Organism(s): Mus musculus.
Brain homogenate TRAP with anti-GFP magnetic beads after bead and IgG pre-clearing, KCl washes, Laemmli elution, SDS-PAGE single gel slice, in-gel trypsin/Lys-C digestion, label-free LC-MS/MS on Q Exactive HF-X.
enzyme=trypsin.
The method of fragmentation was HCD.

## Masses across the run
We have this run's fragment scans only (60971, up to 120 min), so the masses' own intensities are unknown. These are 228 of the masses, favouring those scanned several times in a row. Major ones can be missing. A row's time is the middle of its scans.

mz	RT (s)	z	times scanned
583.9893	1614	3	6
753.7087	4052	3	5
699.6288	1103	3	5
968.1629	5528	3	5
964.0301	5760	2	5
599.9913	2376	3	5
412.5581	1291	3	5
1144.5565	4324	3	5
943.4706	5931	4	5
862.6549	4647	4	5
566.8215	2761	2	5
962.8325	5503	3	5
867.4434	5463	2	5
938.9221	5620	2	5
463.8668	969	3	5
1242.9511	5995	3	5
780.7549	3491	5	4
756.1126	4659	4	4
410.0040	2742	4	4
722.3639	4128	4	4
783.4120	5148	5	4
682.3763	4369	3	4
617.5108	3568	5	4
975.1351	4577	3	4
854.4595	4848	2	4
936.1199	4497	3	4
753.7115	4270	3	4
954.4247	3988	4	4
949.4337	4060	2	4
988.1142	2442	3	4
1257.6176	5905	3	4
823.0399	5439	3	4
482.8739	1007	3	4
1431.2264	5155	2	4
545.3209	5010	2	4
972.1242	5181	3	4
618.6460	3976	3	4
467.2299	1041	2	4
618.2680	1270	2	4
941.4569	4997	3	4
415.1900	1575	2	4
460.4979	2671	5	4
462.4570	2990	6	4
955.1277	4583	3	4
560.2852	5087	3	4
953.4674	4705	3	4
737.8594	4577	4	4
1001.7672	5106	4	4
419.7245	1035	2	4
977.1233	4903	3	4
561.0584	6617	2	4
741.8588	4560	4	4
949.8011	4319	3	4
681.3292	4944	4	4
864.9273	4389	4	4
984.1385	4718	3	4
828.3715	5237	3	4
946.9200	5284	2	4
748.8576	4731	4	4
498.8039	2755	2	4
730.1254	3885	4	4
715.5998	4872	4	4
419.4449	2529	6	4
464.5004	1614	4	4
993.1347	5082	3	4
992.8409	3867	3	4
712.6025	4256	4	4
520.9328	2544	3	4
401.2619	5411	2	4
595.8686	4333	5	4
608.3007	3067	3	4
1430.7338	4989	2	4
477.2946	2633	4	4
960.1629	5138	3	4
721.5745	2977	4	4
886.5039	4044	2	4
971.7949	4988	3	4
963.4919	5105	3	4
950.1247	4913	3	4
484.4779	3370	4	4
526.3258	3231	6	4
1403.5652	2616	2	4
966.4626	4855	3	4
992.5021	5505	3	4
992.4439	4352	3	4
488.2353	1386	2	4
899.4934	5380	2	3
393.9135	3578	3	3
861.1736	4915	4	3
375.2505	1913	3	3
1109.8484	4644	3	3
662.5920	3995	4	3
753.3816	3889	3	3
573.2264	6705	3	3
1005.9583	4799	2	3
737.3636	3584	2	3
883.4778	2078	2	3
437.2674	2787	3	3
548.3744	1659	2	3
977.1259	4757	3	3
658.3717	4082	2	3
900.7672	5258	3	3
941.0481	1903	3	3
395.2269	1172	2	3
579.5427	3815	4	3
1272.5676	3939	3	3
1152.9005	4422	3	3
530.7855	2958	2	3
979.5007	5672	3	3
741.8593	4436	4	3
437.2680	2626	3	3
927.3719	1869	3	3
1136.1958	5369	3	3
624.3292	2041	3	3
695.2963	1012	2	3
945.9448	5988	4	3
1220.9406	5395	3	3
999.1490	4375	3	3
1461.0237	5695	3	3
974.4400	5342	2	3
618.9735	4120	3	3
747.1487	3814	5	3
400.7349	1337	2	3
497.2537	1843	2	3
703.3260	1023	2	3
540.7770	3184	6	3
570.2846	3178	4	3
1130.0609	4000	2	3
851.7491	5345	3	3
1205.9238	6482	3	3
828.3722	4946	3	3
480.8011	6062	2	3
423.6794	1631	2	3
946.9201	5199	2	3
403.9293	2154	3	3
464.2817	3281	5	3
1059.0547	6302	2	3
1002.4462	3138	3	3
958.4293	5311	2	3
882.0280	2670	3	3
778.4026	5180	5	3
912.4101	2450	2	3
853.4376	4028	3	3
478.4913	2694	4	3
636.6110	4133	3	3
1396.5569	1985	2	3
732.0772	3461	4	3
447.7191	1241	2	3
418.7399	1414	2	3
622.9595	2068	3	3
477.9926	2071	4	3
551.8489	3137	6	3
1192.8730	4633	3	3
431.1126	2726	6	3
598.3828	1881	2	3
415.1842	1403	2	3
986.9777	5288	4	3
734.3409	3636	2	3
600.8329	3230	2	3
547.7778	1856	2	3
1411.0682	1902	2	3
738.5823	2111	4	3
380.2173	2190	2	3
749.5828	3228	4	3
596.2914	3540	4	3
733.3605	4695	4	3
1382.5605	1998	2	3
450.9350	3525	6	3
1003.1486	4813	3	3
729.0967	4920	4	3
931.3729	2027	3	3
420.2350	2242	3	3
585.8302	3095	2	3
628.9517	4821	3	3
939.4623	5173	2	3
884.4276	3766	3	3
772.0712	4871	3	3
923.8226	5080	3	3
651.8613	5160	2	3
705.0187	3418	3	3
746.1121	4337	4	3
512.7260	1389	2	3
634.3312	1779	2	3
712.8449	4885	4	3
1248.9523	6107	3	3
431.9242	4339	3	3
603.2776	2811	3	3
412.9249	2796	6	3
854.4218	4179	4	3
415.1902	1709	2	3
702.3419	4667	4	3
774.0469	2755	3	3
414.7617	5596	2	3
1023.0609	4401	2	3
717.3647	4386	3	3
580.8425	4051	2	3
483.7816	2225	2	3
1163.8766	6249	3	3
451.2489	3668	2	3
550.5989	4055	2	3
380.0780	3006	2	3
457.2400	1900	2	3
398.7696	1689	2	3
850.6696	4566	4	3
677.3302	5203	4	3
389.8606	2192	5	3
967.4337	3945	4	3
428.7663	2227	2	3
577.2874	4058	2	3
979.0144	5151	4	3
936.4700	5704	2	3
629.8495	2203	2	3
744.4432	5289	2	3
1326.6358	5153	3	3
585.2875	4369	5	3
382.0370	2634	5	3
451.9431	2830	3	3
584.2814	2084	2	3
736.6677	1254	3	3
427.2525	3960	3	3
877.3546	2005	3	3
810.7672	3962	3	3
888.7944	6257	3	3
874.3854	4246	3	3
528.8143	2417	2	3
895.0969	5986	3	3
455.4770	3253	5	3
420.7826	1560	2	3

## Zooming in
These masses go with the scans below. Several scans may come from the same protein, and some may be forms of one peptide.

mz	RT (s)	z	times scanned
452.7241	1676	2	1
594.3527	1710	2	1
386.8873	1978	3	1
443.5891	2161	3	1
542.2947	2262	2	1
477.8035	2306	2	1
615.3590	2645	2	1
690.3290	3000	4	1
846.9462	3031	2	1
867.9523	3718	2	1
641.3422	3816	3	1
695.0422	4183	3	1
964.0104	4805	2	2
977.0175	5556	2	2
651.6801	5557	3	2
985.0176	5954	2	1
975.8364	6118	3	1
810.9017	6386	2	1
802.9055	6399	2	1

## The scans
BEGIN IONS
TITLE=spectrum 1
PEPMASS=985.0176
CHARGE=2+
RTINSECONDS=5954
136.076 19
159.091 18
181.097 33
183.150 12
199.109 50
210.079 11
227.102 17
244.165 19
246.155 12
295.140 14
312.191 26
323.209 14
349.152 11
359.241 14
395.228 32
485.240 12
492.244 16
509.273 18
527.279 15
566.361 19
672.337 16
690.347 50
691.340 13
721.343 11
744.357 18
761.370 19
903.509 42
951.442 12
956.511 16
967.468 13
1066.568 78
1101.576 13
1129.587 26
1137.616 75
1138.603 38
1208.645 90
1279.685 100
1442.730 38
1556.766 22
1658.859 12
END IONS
What it could be:
1. [Acetyl]-VGLTNYAAAYC[Carbamidomethyl]TGLLLAR	0.85
Source protein: Large ribosomal subunit protein uL18 (Rpl5, P47962)
Annotation:
136.076	imm Y
181.097	b2-H2O
199.109	b2
246.155	y2
312.191	b3
349.152	int NYA
359.241	y3
395.228	b4-H2O
492.244	int LTNY
509.273	b5-H2O
527.279	b5
672.337	b6-H2O
690.347	b6
744.357	b7-NH3
761.370	b7
903.509	y8
1066.568	y9
1137.616	y10
1208.645	y11
1279.685	y12
1442.730	y13
1556.766	y14

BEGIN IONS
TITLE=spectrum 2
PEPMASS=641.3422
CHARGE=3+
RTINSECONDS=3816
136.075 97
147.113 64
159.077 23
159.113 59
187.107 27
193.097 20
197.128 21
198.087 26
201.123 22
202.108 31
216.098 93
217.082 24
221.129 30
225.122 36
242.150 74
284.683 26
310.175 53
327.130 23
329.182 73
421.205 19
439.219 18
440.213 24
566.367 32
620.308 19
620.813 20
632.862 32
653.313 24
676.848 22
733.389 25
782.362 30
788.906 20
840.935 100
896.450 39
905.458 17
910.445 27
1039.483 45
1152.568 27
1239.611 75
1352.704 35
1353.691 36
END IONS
What it could be:
1. LQSQLLSIEKEVDEYK	0.99
Source protein: Dynamin-1 (Dnm1, P39053)
Annotation:
136.075	imm Y
147.113	y1
198.087	int QS-H2O
201.123	int LS
216.098	int QS
225.122	b2-NH3
242.150	b2
310.175	y2
329.182	b3
421.205	y3-H2O
439.219	y3
440.213	b4-NH3
620.308	y10(2+)
620.813	y10(2+) 13C
653.313	y5
676.848	y11(2+)
733.389	y12(2+)
782.362	y6
788.906	y13-NH3(2+)
840.935	y14(2+)
896.450	y15-NH3(2+)
910.445	y7
1039.483	y8
1152.568	y9
1239.611	y10
1352.704	y11

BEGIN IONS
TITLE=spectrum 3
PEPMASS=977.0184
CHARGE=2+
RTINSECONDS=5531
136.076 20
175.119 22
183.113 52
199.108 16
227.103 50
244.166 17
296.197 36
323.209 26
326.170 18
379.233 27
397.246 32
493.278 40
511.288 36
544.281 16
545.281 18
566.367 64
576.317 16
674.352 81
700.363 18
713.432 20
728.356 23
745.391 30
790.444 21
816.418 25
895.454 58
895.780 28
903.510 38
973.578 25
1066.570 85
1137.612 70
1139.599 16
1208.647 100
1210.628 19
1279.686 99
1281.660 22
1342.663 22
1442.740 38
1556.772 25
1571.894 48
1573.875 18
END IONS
Relative to scan 1, this peptide measures about 16.00 Da lighter. Shared peaks include that scan's y8, y9, y10, y11, y12 and y13. Moved by the same mass: scan 1's b2 to 183.113, b3 to 296.197, b5 to 511.288, b6 to 674.352.
What it could be:
1. [Delta:H(2)C(2)]-VGLTNYAAAYC[Carbamidomethyl]TGLLLAR	0.90
Source protein: Large ribosomal subunit protein uL18 (Rpl5, P47962)
Annotation:
136.076	imm Y
175.119	y1
183.113	b2
296.197	b3
379.233	b4-H2O
397.246	b4
493.278	b5-H2O
511.288	b5
674.352	b6
728.356	b7-NH3
745.391	b7
816.418	b8
903.510	y8
1066.570	y9
1137.612	y10
1208.647	y11
1279.686	y12
1442.740	y13

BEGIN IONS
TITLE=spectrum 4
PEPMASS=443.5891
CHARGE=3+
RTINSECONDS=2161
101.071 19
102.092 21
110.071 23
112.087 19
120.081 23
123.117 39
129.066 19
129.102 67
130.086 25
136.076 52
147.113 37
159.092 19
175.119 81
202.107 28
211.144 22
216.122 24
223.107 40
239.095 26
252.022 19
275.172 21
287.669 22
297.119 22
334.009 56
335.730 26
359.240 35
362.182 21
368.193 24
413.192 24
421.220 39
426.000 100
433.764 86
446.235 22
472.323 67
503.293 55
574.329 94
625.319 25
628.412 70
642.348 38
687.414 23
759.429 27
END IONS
What it could be: none found

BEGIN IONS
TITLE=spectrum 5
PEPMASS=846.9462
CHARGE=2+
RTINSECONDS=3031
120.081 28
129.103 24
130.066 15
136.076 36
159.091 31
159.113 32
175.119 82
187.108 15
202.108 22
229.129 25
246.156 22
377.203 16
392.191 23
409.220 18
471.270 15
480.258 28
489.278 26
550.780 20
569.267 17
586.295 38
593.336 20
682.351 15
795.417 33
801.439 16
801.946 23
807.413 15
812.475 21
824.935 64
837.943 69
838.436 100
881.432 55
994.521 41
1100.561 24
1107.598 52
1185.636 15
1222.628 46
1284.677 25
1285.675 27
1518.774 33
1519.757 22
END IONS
What it could be:
1. VTNRDIIC[Carbamidomethyl]QIAYAR	0.99
Source protein: Large ribosomal subunit protein uL18 (Rpl5, P47962)
Annotation:
136.076	imm Y
175.119	y1
229.129	y2-NH3
246.156	y2
392.191	y3-NH3
409.220	y3
471.270	b4
480.258	y4
550.780	b9(2+)
569.267	b5-NH3
586.295	b5
593.336	y5
682.351	b6-NH3
837.943	precursor-H2O(2+)
838.436	precursor-NH3(2+)
881.432	y7
994.521	y8
1100.561	b9
1107.598	y9
1222.628	y10
1284.677	b11
1285.675	b11 13C
1518.774	b13

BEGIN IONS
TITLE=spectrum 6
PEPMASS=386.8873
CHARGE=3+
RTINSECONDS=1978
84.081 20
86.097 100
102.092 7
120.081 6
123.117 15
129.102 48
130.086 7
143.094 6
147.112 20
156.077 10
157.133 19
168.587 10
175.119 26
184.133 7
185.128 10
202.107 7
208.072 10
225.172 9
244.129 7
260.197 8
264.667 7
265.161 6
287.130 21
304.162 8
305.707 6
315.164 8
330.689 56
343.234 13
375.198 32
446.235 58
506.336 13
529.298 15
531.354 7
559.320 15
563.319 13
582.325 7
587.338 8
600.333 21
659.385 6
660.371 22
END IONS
What it could be:
1. KDITAALAAER	0.99
Source protein: Dynamin-1 (Dnm1, P39053)
Annotation:
84.081	imm K-NH3
86.097	imm L/I
157.133	int AL-CO
175.119	y1
185.128	int AL
244.129	b2
304.162	y2
375.198	y3
446.235	y4
529.298	b5
559.320	y5
582.325	b6-H2O
600.333	b6

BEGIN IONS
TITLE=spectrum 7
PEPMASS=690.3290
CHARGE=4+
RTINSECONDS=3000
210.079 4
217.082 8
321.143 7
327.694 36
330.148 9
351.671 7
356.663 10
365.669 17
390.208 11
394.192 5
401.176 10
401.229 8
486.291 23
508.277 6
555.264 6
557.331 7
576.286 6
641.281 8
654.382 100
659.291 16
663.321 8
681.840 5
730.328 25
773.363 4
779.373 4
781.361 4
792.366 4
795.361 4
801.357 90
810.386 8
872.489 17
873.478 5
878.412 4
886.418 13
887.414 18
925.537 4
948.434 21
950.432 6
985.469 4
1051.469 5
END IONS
What it could be:
1. [Acetyl]-NNRQPYAVSELAGHQTSAESWGTGR	0.35
Source protein: Large ribosomal subunit protein uL4 (Rpl4, Q9D8E6), if the peptide is right
Annotation:
390.208	y4
555.264	b4
576.286	y5
663.321	y6
779.373	y15(2+)
792.366	y7
878.412	y17-H2O(2+)
886.418	b7
887.414	y17(2+)
950.432	y9
985.469	b8
1051.469	y10

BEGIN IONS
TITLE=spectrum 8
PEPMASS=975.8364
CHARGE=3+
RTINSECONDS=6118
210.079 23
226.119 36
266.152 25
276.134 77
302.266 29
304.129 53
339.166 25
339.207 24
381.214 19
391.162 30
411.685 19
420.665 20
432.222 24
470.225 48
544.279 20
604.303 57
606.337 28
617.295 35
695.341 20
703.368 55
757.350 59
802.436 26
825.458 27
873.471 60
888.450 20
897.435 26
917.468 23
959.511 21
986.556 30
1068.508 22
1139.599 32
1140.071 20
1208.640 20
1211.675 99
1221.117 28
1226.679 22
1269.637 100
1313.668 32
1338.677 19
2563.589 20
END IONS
What it could be:
1. [Acetyl]-LQDAFSAIGQNADLDLPQIAVVGGQSAGK	0.40
Source protein: Dynamin-1 (Dnm1, P39053), if the peptide is right
Annotation:
226.119	int PQ
266.152	b2-H2O
470.225	b4
604.303	y7
606.337	y13(2+)
617.295	b5
703.368	y8
757.350	b7-H2O
802.436	y9
825.458	y17-H2O(2+)
873.471	y10
888.450	b8
986.556	y11
1211.675	y13

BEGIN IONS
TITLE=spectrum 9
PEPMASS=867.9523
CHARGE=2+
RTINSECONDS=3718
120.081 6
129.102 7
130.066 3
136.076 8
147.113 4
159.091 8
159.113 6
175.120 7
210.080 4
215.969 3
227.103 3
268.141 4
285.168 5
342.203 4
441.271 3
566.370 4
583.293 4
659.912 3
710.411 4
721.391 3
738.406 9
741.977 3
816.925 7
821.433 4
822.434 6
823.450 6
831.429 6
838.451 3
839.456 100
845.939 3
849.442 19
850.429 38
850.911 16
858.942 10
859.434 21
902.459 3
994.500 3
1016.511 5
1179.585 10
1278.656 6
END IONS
What it could be:
1. [Acetyl]-VTNRDIIC[Carbamidomethyl]QIAYAR	0.35
Source protein: Large ribosomal subunit protein uL18 (Rpl5, P47962), if the peptide is right
Annotation:
136.076	imm Y
175.120	y1
721.391	y6
858.942	precursor-H2O(2+)
859.434	precursor-NH3(2+)
994.500	y8

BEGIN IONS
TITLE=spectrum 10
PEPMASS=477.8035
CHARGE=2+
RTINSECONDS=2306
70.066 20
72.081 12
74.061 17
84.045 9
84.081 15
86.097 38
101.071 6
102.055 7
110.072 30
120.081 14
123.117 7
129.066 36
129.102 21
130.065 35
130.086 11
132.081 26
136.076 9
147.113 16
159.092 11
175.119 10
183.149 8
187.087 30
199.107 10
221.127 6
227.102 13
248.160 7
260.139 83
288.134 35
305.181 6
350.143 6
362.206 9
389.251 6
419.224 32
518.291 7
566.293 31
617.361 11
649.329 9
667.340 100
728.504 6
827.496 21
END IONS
What it could be: unknown

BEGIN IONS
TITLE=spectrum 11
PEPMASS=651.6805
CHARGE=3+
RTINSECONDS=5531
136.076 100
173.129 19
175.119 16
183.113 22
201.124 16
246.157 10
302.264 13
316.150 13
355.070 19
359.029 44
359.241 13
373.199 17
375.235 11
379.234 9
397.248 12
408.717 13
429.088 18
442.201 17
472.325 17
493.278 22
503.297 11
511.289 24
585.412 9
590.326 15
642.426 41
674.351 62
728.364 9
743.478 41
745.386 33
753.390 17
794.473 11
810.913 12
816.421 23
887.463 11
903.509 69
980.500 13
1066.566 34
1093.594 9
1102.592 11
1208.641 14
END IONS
Same neutral mass as scan 3, at another charge and at about the same time. Recurring here: that scan's b5, b6, b7, b8, y1, y8, y9 and y11.
What it could be:
1. [Delta:H(2)C(2)]-VGLTNYAAAYC[Carbamidomethyl]TGLLLAR	0.85
Source protein: Large ribosomal subunit protein uL18 (Rpl5, P47962)
Annotation:
136.076	imm Y
175.119	y1
183.113	b2
246.157	y2
359.241	y3
379.234	b4-H2O
397.248	b4
472.325	y4
493.278	b5-H2O
511.289	b5
585.412	y5
642.426	y6
674.351	b6
728.364	b7-NH3
743.478	y7
745.386	b7
816.421	b8
887.463	b9
903.509	y8
1066.566	y9
1208.641	y11

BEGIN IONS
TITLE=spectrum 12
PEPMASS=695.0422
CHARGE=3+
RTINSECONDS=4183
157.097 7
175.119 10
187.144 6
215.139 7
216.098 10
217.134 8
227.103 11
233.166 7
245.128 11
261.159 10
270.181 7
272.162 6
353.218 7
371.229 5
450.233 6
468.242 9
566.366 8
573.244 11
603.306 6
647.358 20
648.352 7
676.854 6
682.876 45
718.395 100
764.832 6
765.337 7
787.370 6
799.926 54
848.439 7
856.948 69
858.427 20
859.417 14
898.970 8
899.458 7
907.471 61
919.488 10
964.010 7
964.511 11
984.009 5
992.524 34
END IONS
What it could be:
1. VGLTNYAAAYC[Carbamidomethyl]TGLLLARR	0.99
Source protein: Large ribosomal subunit protein uL18 (Rpl5, P47962)
Annotation:
157.097	b2
175.119	y1
187.144	int LT-CO
215.139	int LT
216.098	int TN
270.181	b3
272.162	int GLT
353.218	b4-H2O
371.229	b4
468.242	b5-NH3
647.358	y11(2+)
682.876	y12(2+)
718.395	y13(2+)
799.926	y14(2+)
848.439	y15-NH3(2+)
856.948	y15(2+)
907.471	y16(2+)
964.010	y17(2+)
964.511	y17(2+) 13C
984.009	y18-NH3(2+)
992.524	y18(2+)

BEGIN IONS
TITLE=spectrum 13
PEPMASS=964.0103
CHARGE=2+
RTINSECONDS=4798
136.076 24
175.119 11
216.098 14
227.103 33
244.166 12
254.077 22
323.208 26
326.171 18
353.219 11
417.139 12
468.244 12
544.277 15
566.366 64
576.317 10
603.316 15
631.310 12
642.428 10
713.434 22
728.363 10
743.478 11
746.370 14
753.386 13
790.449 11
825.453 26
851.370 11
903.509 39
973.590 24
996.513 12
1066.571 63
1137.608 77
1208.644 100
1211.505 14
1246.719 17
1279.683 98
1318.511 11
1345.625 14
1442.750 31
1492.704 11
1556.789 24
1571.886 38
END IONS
Relative to scan 11, this peptide measures about 26.01 Da lighter. Shared peaks include that scan's y1, y6, y7, y8, y9 and y11.
What it could be:
1. VGLTNYAAAYC[Carbamidomethyl]TGLLLAR	0.99
Source protein: Large ribosomal subunit protein uL18 (Rpl5, P47962)
Annotation:
136.076	imm Y
175.119	y1
216.098	int TN
353.219	b4-H2O
468.244	b5-NH3
631.310	b6-NH3
642.428	y6
743.478	y7
903.509	y8
1066.571	y9
1137.608	y10
1208.644	y11
1279.683	y12
1442.750	y13
1556.789	y14

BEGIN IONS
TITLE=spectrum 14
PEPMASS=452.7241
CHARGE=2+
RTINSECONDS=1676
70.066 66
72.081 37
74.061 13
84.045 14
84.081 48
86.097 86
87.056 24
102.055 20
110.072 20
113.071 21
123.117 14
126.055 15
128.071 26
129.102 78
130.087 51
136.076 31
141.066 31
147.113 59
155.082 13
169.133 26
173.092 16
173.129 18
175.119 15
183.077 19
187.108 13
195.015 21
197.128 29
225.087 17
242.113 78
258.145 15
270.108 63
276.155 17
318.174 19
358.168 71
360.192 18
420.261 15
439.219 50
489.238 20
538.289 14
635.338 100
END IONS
What it could be:
1. [Delta:H(2)C(2)]-ENPVYEK	0.90
Source protein: Large ribosomal subunit protein uL18 (Rpl5, P47962)
Annotation:
70.066	imm P
72.081	imm V
84.045	imm E-H2O
84.081	imm K-NH3
87.056	imm N
102.055	imm E
128.071	a1
129.102	y1-H2O
130.087	y1-NH3
136.076	imm Y
147.113	y1
169.133	int PV-CO
197.128	int PV
242.113	a2
258.145	y2-H2O
270.108	b2
276.155	y2
318.174	y5(2+)
360.192	int PVY
439.219	y3
489.238	int PVYE
538.289	y4
635.338	y5

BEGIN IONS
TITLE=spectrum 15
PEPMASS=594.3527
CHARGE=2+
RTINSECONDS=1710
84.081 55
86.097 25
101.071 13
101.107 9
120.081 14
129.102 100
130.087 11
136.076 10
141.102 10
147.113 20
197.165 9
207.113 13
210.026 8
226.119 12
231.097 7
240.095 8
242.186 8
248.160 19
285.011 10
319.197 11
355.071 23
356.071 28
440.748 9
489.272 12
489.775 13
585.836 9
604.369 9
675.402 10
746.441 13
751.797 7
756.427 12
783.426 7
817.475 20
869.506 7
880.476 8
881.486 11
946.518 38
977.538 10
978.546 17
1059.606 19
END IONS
What it could be:
1. KLEAAATALATK	0.99
Source protein: Large ribosomal subunit protein uL4 (Rpl4, Q9D8E6)
Annotation:
84.081	imm K-NH3
86.097	imm L/I
101.107	a1
129.102	y1-H2O
130.087	y1-NH3
147.113	y1
242.186	b2
248.160	y2
319.197	y3
585.836	precursor-NH3(2+)
604.369	y6
675.402	y7
746.441	y8
756.427	b8
817.475	y9
869.506	b9
946.518	y10
1059.606	y11

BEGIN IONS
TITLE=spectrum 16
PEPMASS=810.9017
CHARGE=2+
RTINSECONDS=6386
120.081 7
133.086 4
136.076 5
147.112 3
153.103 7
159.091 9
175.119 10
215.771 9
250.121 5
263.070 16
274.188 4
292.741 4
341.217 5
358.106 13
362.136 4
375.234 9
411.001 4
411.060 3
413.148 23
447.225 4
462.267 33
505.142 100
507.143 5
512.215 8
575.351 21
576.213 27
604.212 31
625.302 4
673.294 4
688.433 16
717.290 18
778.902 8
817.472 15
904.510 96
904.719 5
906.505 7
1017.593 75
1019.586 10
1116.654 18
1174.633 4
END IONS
What it could be:
1. C[Pyro-carbamidomethyl]VDM[Oxidation]VISELISTVR	0.70
Source protein: Dynamin-1 (Dnm1, P39053), if the peptide is right
Annotation:
175.119	y1
263.070	int DM[Oxidation]
274.188	y2
358.106	b3
362.136	int VDM[Oxidation]
375.234	y3
447.225	int M[Oxidation]VIS
462.267	y4
505.142	b4
575.351	y5
576.213	a5
604.212	b5
688.433	y6
717.290	b6
778.902	precursor-CH4SO(2+)
817.472	y7
904.510	y8
1017.593	y9
1116.654	y10

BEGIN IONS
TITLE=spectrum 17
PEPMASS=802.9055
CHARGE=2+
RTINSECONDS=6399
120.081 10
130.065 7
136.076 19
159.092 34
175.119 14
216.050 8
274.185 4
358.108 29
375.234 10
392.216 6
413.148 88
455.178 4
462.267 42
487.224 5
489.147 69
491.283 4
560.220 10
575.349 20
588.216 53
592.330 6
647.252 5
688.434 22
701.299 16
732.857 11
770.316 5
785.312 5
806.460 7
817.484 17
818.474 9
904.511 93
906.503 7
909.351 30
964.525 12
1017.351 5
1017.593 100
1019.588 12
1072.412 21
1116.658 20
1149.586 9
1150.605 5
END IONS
What it could be:
1. C[Pyro-carbamidomethyl]VDMVISELISTVR	0.70
Source protein: Dynamin-1 (Dnm1, P39053), if the peptide is right
Annotation:
175.119	y1
274.185	y2
358.108	b3
375.234	y3
462.267	y4
489.147	b4
560.220	a5
575.349	y5
588.216	b5
688.434	y6
701.299	b6
770.316	b7-H2O
817.484	y7
904.511	y8
1017.593	y9
1116.658	y10

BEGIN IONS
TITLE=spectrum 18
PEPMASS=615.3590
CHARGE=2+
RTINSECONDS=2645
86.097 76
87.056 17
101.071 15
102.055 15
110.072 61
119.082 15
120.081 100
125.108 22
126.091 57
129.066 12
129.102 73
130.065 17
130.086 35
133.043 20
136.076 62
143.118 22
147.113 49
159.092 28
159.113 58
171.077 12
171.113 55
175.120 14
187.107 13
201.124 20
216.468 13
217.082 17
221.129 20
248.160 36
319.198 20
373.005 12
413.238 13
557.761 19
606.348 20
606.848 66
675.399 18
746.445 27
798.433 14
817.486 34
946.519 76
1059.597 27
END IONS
Against scan 15, the neutral mass is about 42.01 Da heavier. Shared peaks include scan 15's y1, y2, y3, y7, y8, y9, y10 and y11. Shifted by that mass: that scan's b8 to 798.433.
What it could be:
1. [Acetyl]-KLEAAATALATK	0.90
Source protein: Large ribosomal subunit protein uL4 (Rpl4, Q9D8E6)
Annotation:
86.097	imm L/I
102.055	imm E
129.102	y1-H2O
130.086	y1-NH3
143.118	a1
147.113	y1
171.113	b1
248.160	y2
319.198	y3
413.238	b3
606.348	precursor-H2O(2+)
606.848	precursor-NH3(2+)
675.399	y7
746.445	y8
798.433	b8
817.486	y9
946.519	y10
1059.597	y11

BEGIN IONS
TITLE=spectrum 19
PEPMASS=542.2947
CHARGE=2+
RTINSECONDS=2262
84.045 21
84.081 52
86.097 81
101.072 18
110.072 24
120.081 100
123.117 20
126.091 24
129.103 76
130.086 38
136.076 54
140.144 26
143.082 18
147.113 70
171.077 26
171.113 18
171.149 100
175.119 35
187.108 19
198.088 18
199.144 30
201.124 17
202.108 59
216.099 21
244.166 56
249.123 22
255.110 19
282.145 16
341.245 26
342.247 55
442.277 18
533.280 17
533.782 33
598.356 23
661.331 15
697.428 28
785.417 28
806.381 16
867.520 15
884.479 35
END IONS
What it could be:
1. [Acetyl]-KQFSQYIK	0.80
Source protein: Large ribosomal subunit protein uL18 (Rpl5, P47962), if the peptide is right
Annotation:
84.045	imm Q-NH3
84.081	imm K-NH3
86.097	imm L/I
101.072	imm Q
120.081	imm F
129.103	y1-H2O
130.086	y1-NH3
136.076	imm Y
147.113	y1
171.113	b1
282.145	b2-NH3
533.782	precursor-NH3(2+)
661.331	b5
785.417	y6
806.381	b6-H2O

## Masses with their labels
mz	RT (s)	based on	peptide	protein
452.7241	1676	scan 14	[Delta:H(2)C(2)]-ENPVYEK	Rpl5
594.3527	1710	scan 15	KLEAAATALATK	Rpl4
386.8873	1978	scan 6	KDITAALAAER	Dnm1
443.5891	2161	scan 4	not assigned	-
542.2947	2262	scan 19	[Acetyl]-KQFSQYIK (uncertain)	Rpl5, if the peptide is right
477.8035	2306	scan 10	not assigned	-
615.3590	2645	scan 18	[Acetyl]-KLEAAATALATK	Rpl4
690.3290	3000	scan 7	[Acetyl]-NNRQPYAVSELAGHQTSAESWGTGR (only a guess)	Rpl4, if the peptide is right
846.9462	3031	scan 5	VTNRDIIC[Carbamidomethyl]QIAYAR	Rpl5
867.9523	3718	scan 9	[Acetyl]-VTNRDIIC[Carbamidomethyl]QIAYAR (only a guess)	Rpl5, if the peptide is right
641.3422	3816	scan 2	LQSQLLSIEKEVDEYK	Dnm1
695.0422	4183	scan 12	VGLTNYAAAYC[Carbamidomethyl]TGLLLARR	Rpl5
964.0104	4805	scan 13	VGLTNYAAAYC[Carbamidomethyl]TGLLLAR	Rpl5
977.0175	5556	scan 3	[Delta:H(2)C(2)]-VGLTNYAAAYC[Carbamidomethyl]TGLLLAR	Rpl5
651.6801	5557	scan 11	[Delta:H(2)C(2)]-VGLTNYAAAYC[Carbamidomethyl]TGLLLAR	Rpl5
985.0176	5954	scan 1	[Acetyl]-VGLTNYAAAYC[Carbamidomethyl]TGLLLAR	Rpl5
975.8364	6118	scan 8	[Acetyl]-LQDAFSAIGQNADLDLPQIAVVGGQSAGK (only a guess)	Dnm1, if the peptide is right
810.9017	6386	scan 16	C[Pyro-carbamidomethyl]VDM[Oxidation]VISELISTVR (uncertain)	Dnm1, if the peptide is right
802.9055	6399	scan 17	C[Pyro-carbamidomethyl]VDMVISELISTVR (uncertain)	Dnm1, if the peptide is right

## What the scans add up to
- Scans 1, 3, 5, 11, 12, 13 and 14: 4 peptides of Large ribosomal subunit protein uL18 (Rpl5, P47962). These scans cover residues 55-68, 90-108 and 249-255 of its 297 residues. Scans 9 and 19 may belong here too.
- Scans 2 and 6: 2 peptides of Dynamin-1 (Dnm1, P39053). These scans cover residues 246-256 and 300-315 of its 867 residues. Scans 8, 16 and 17 may belong here too.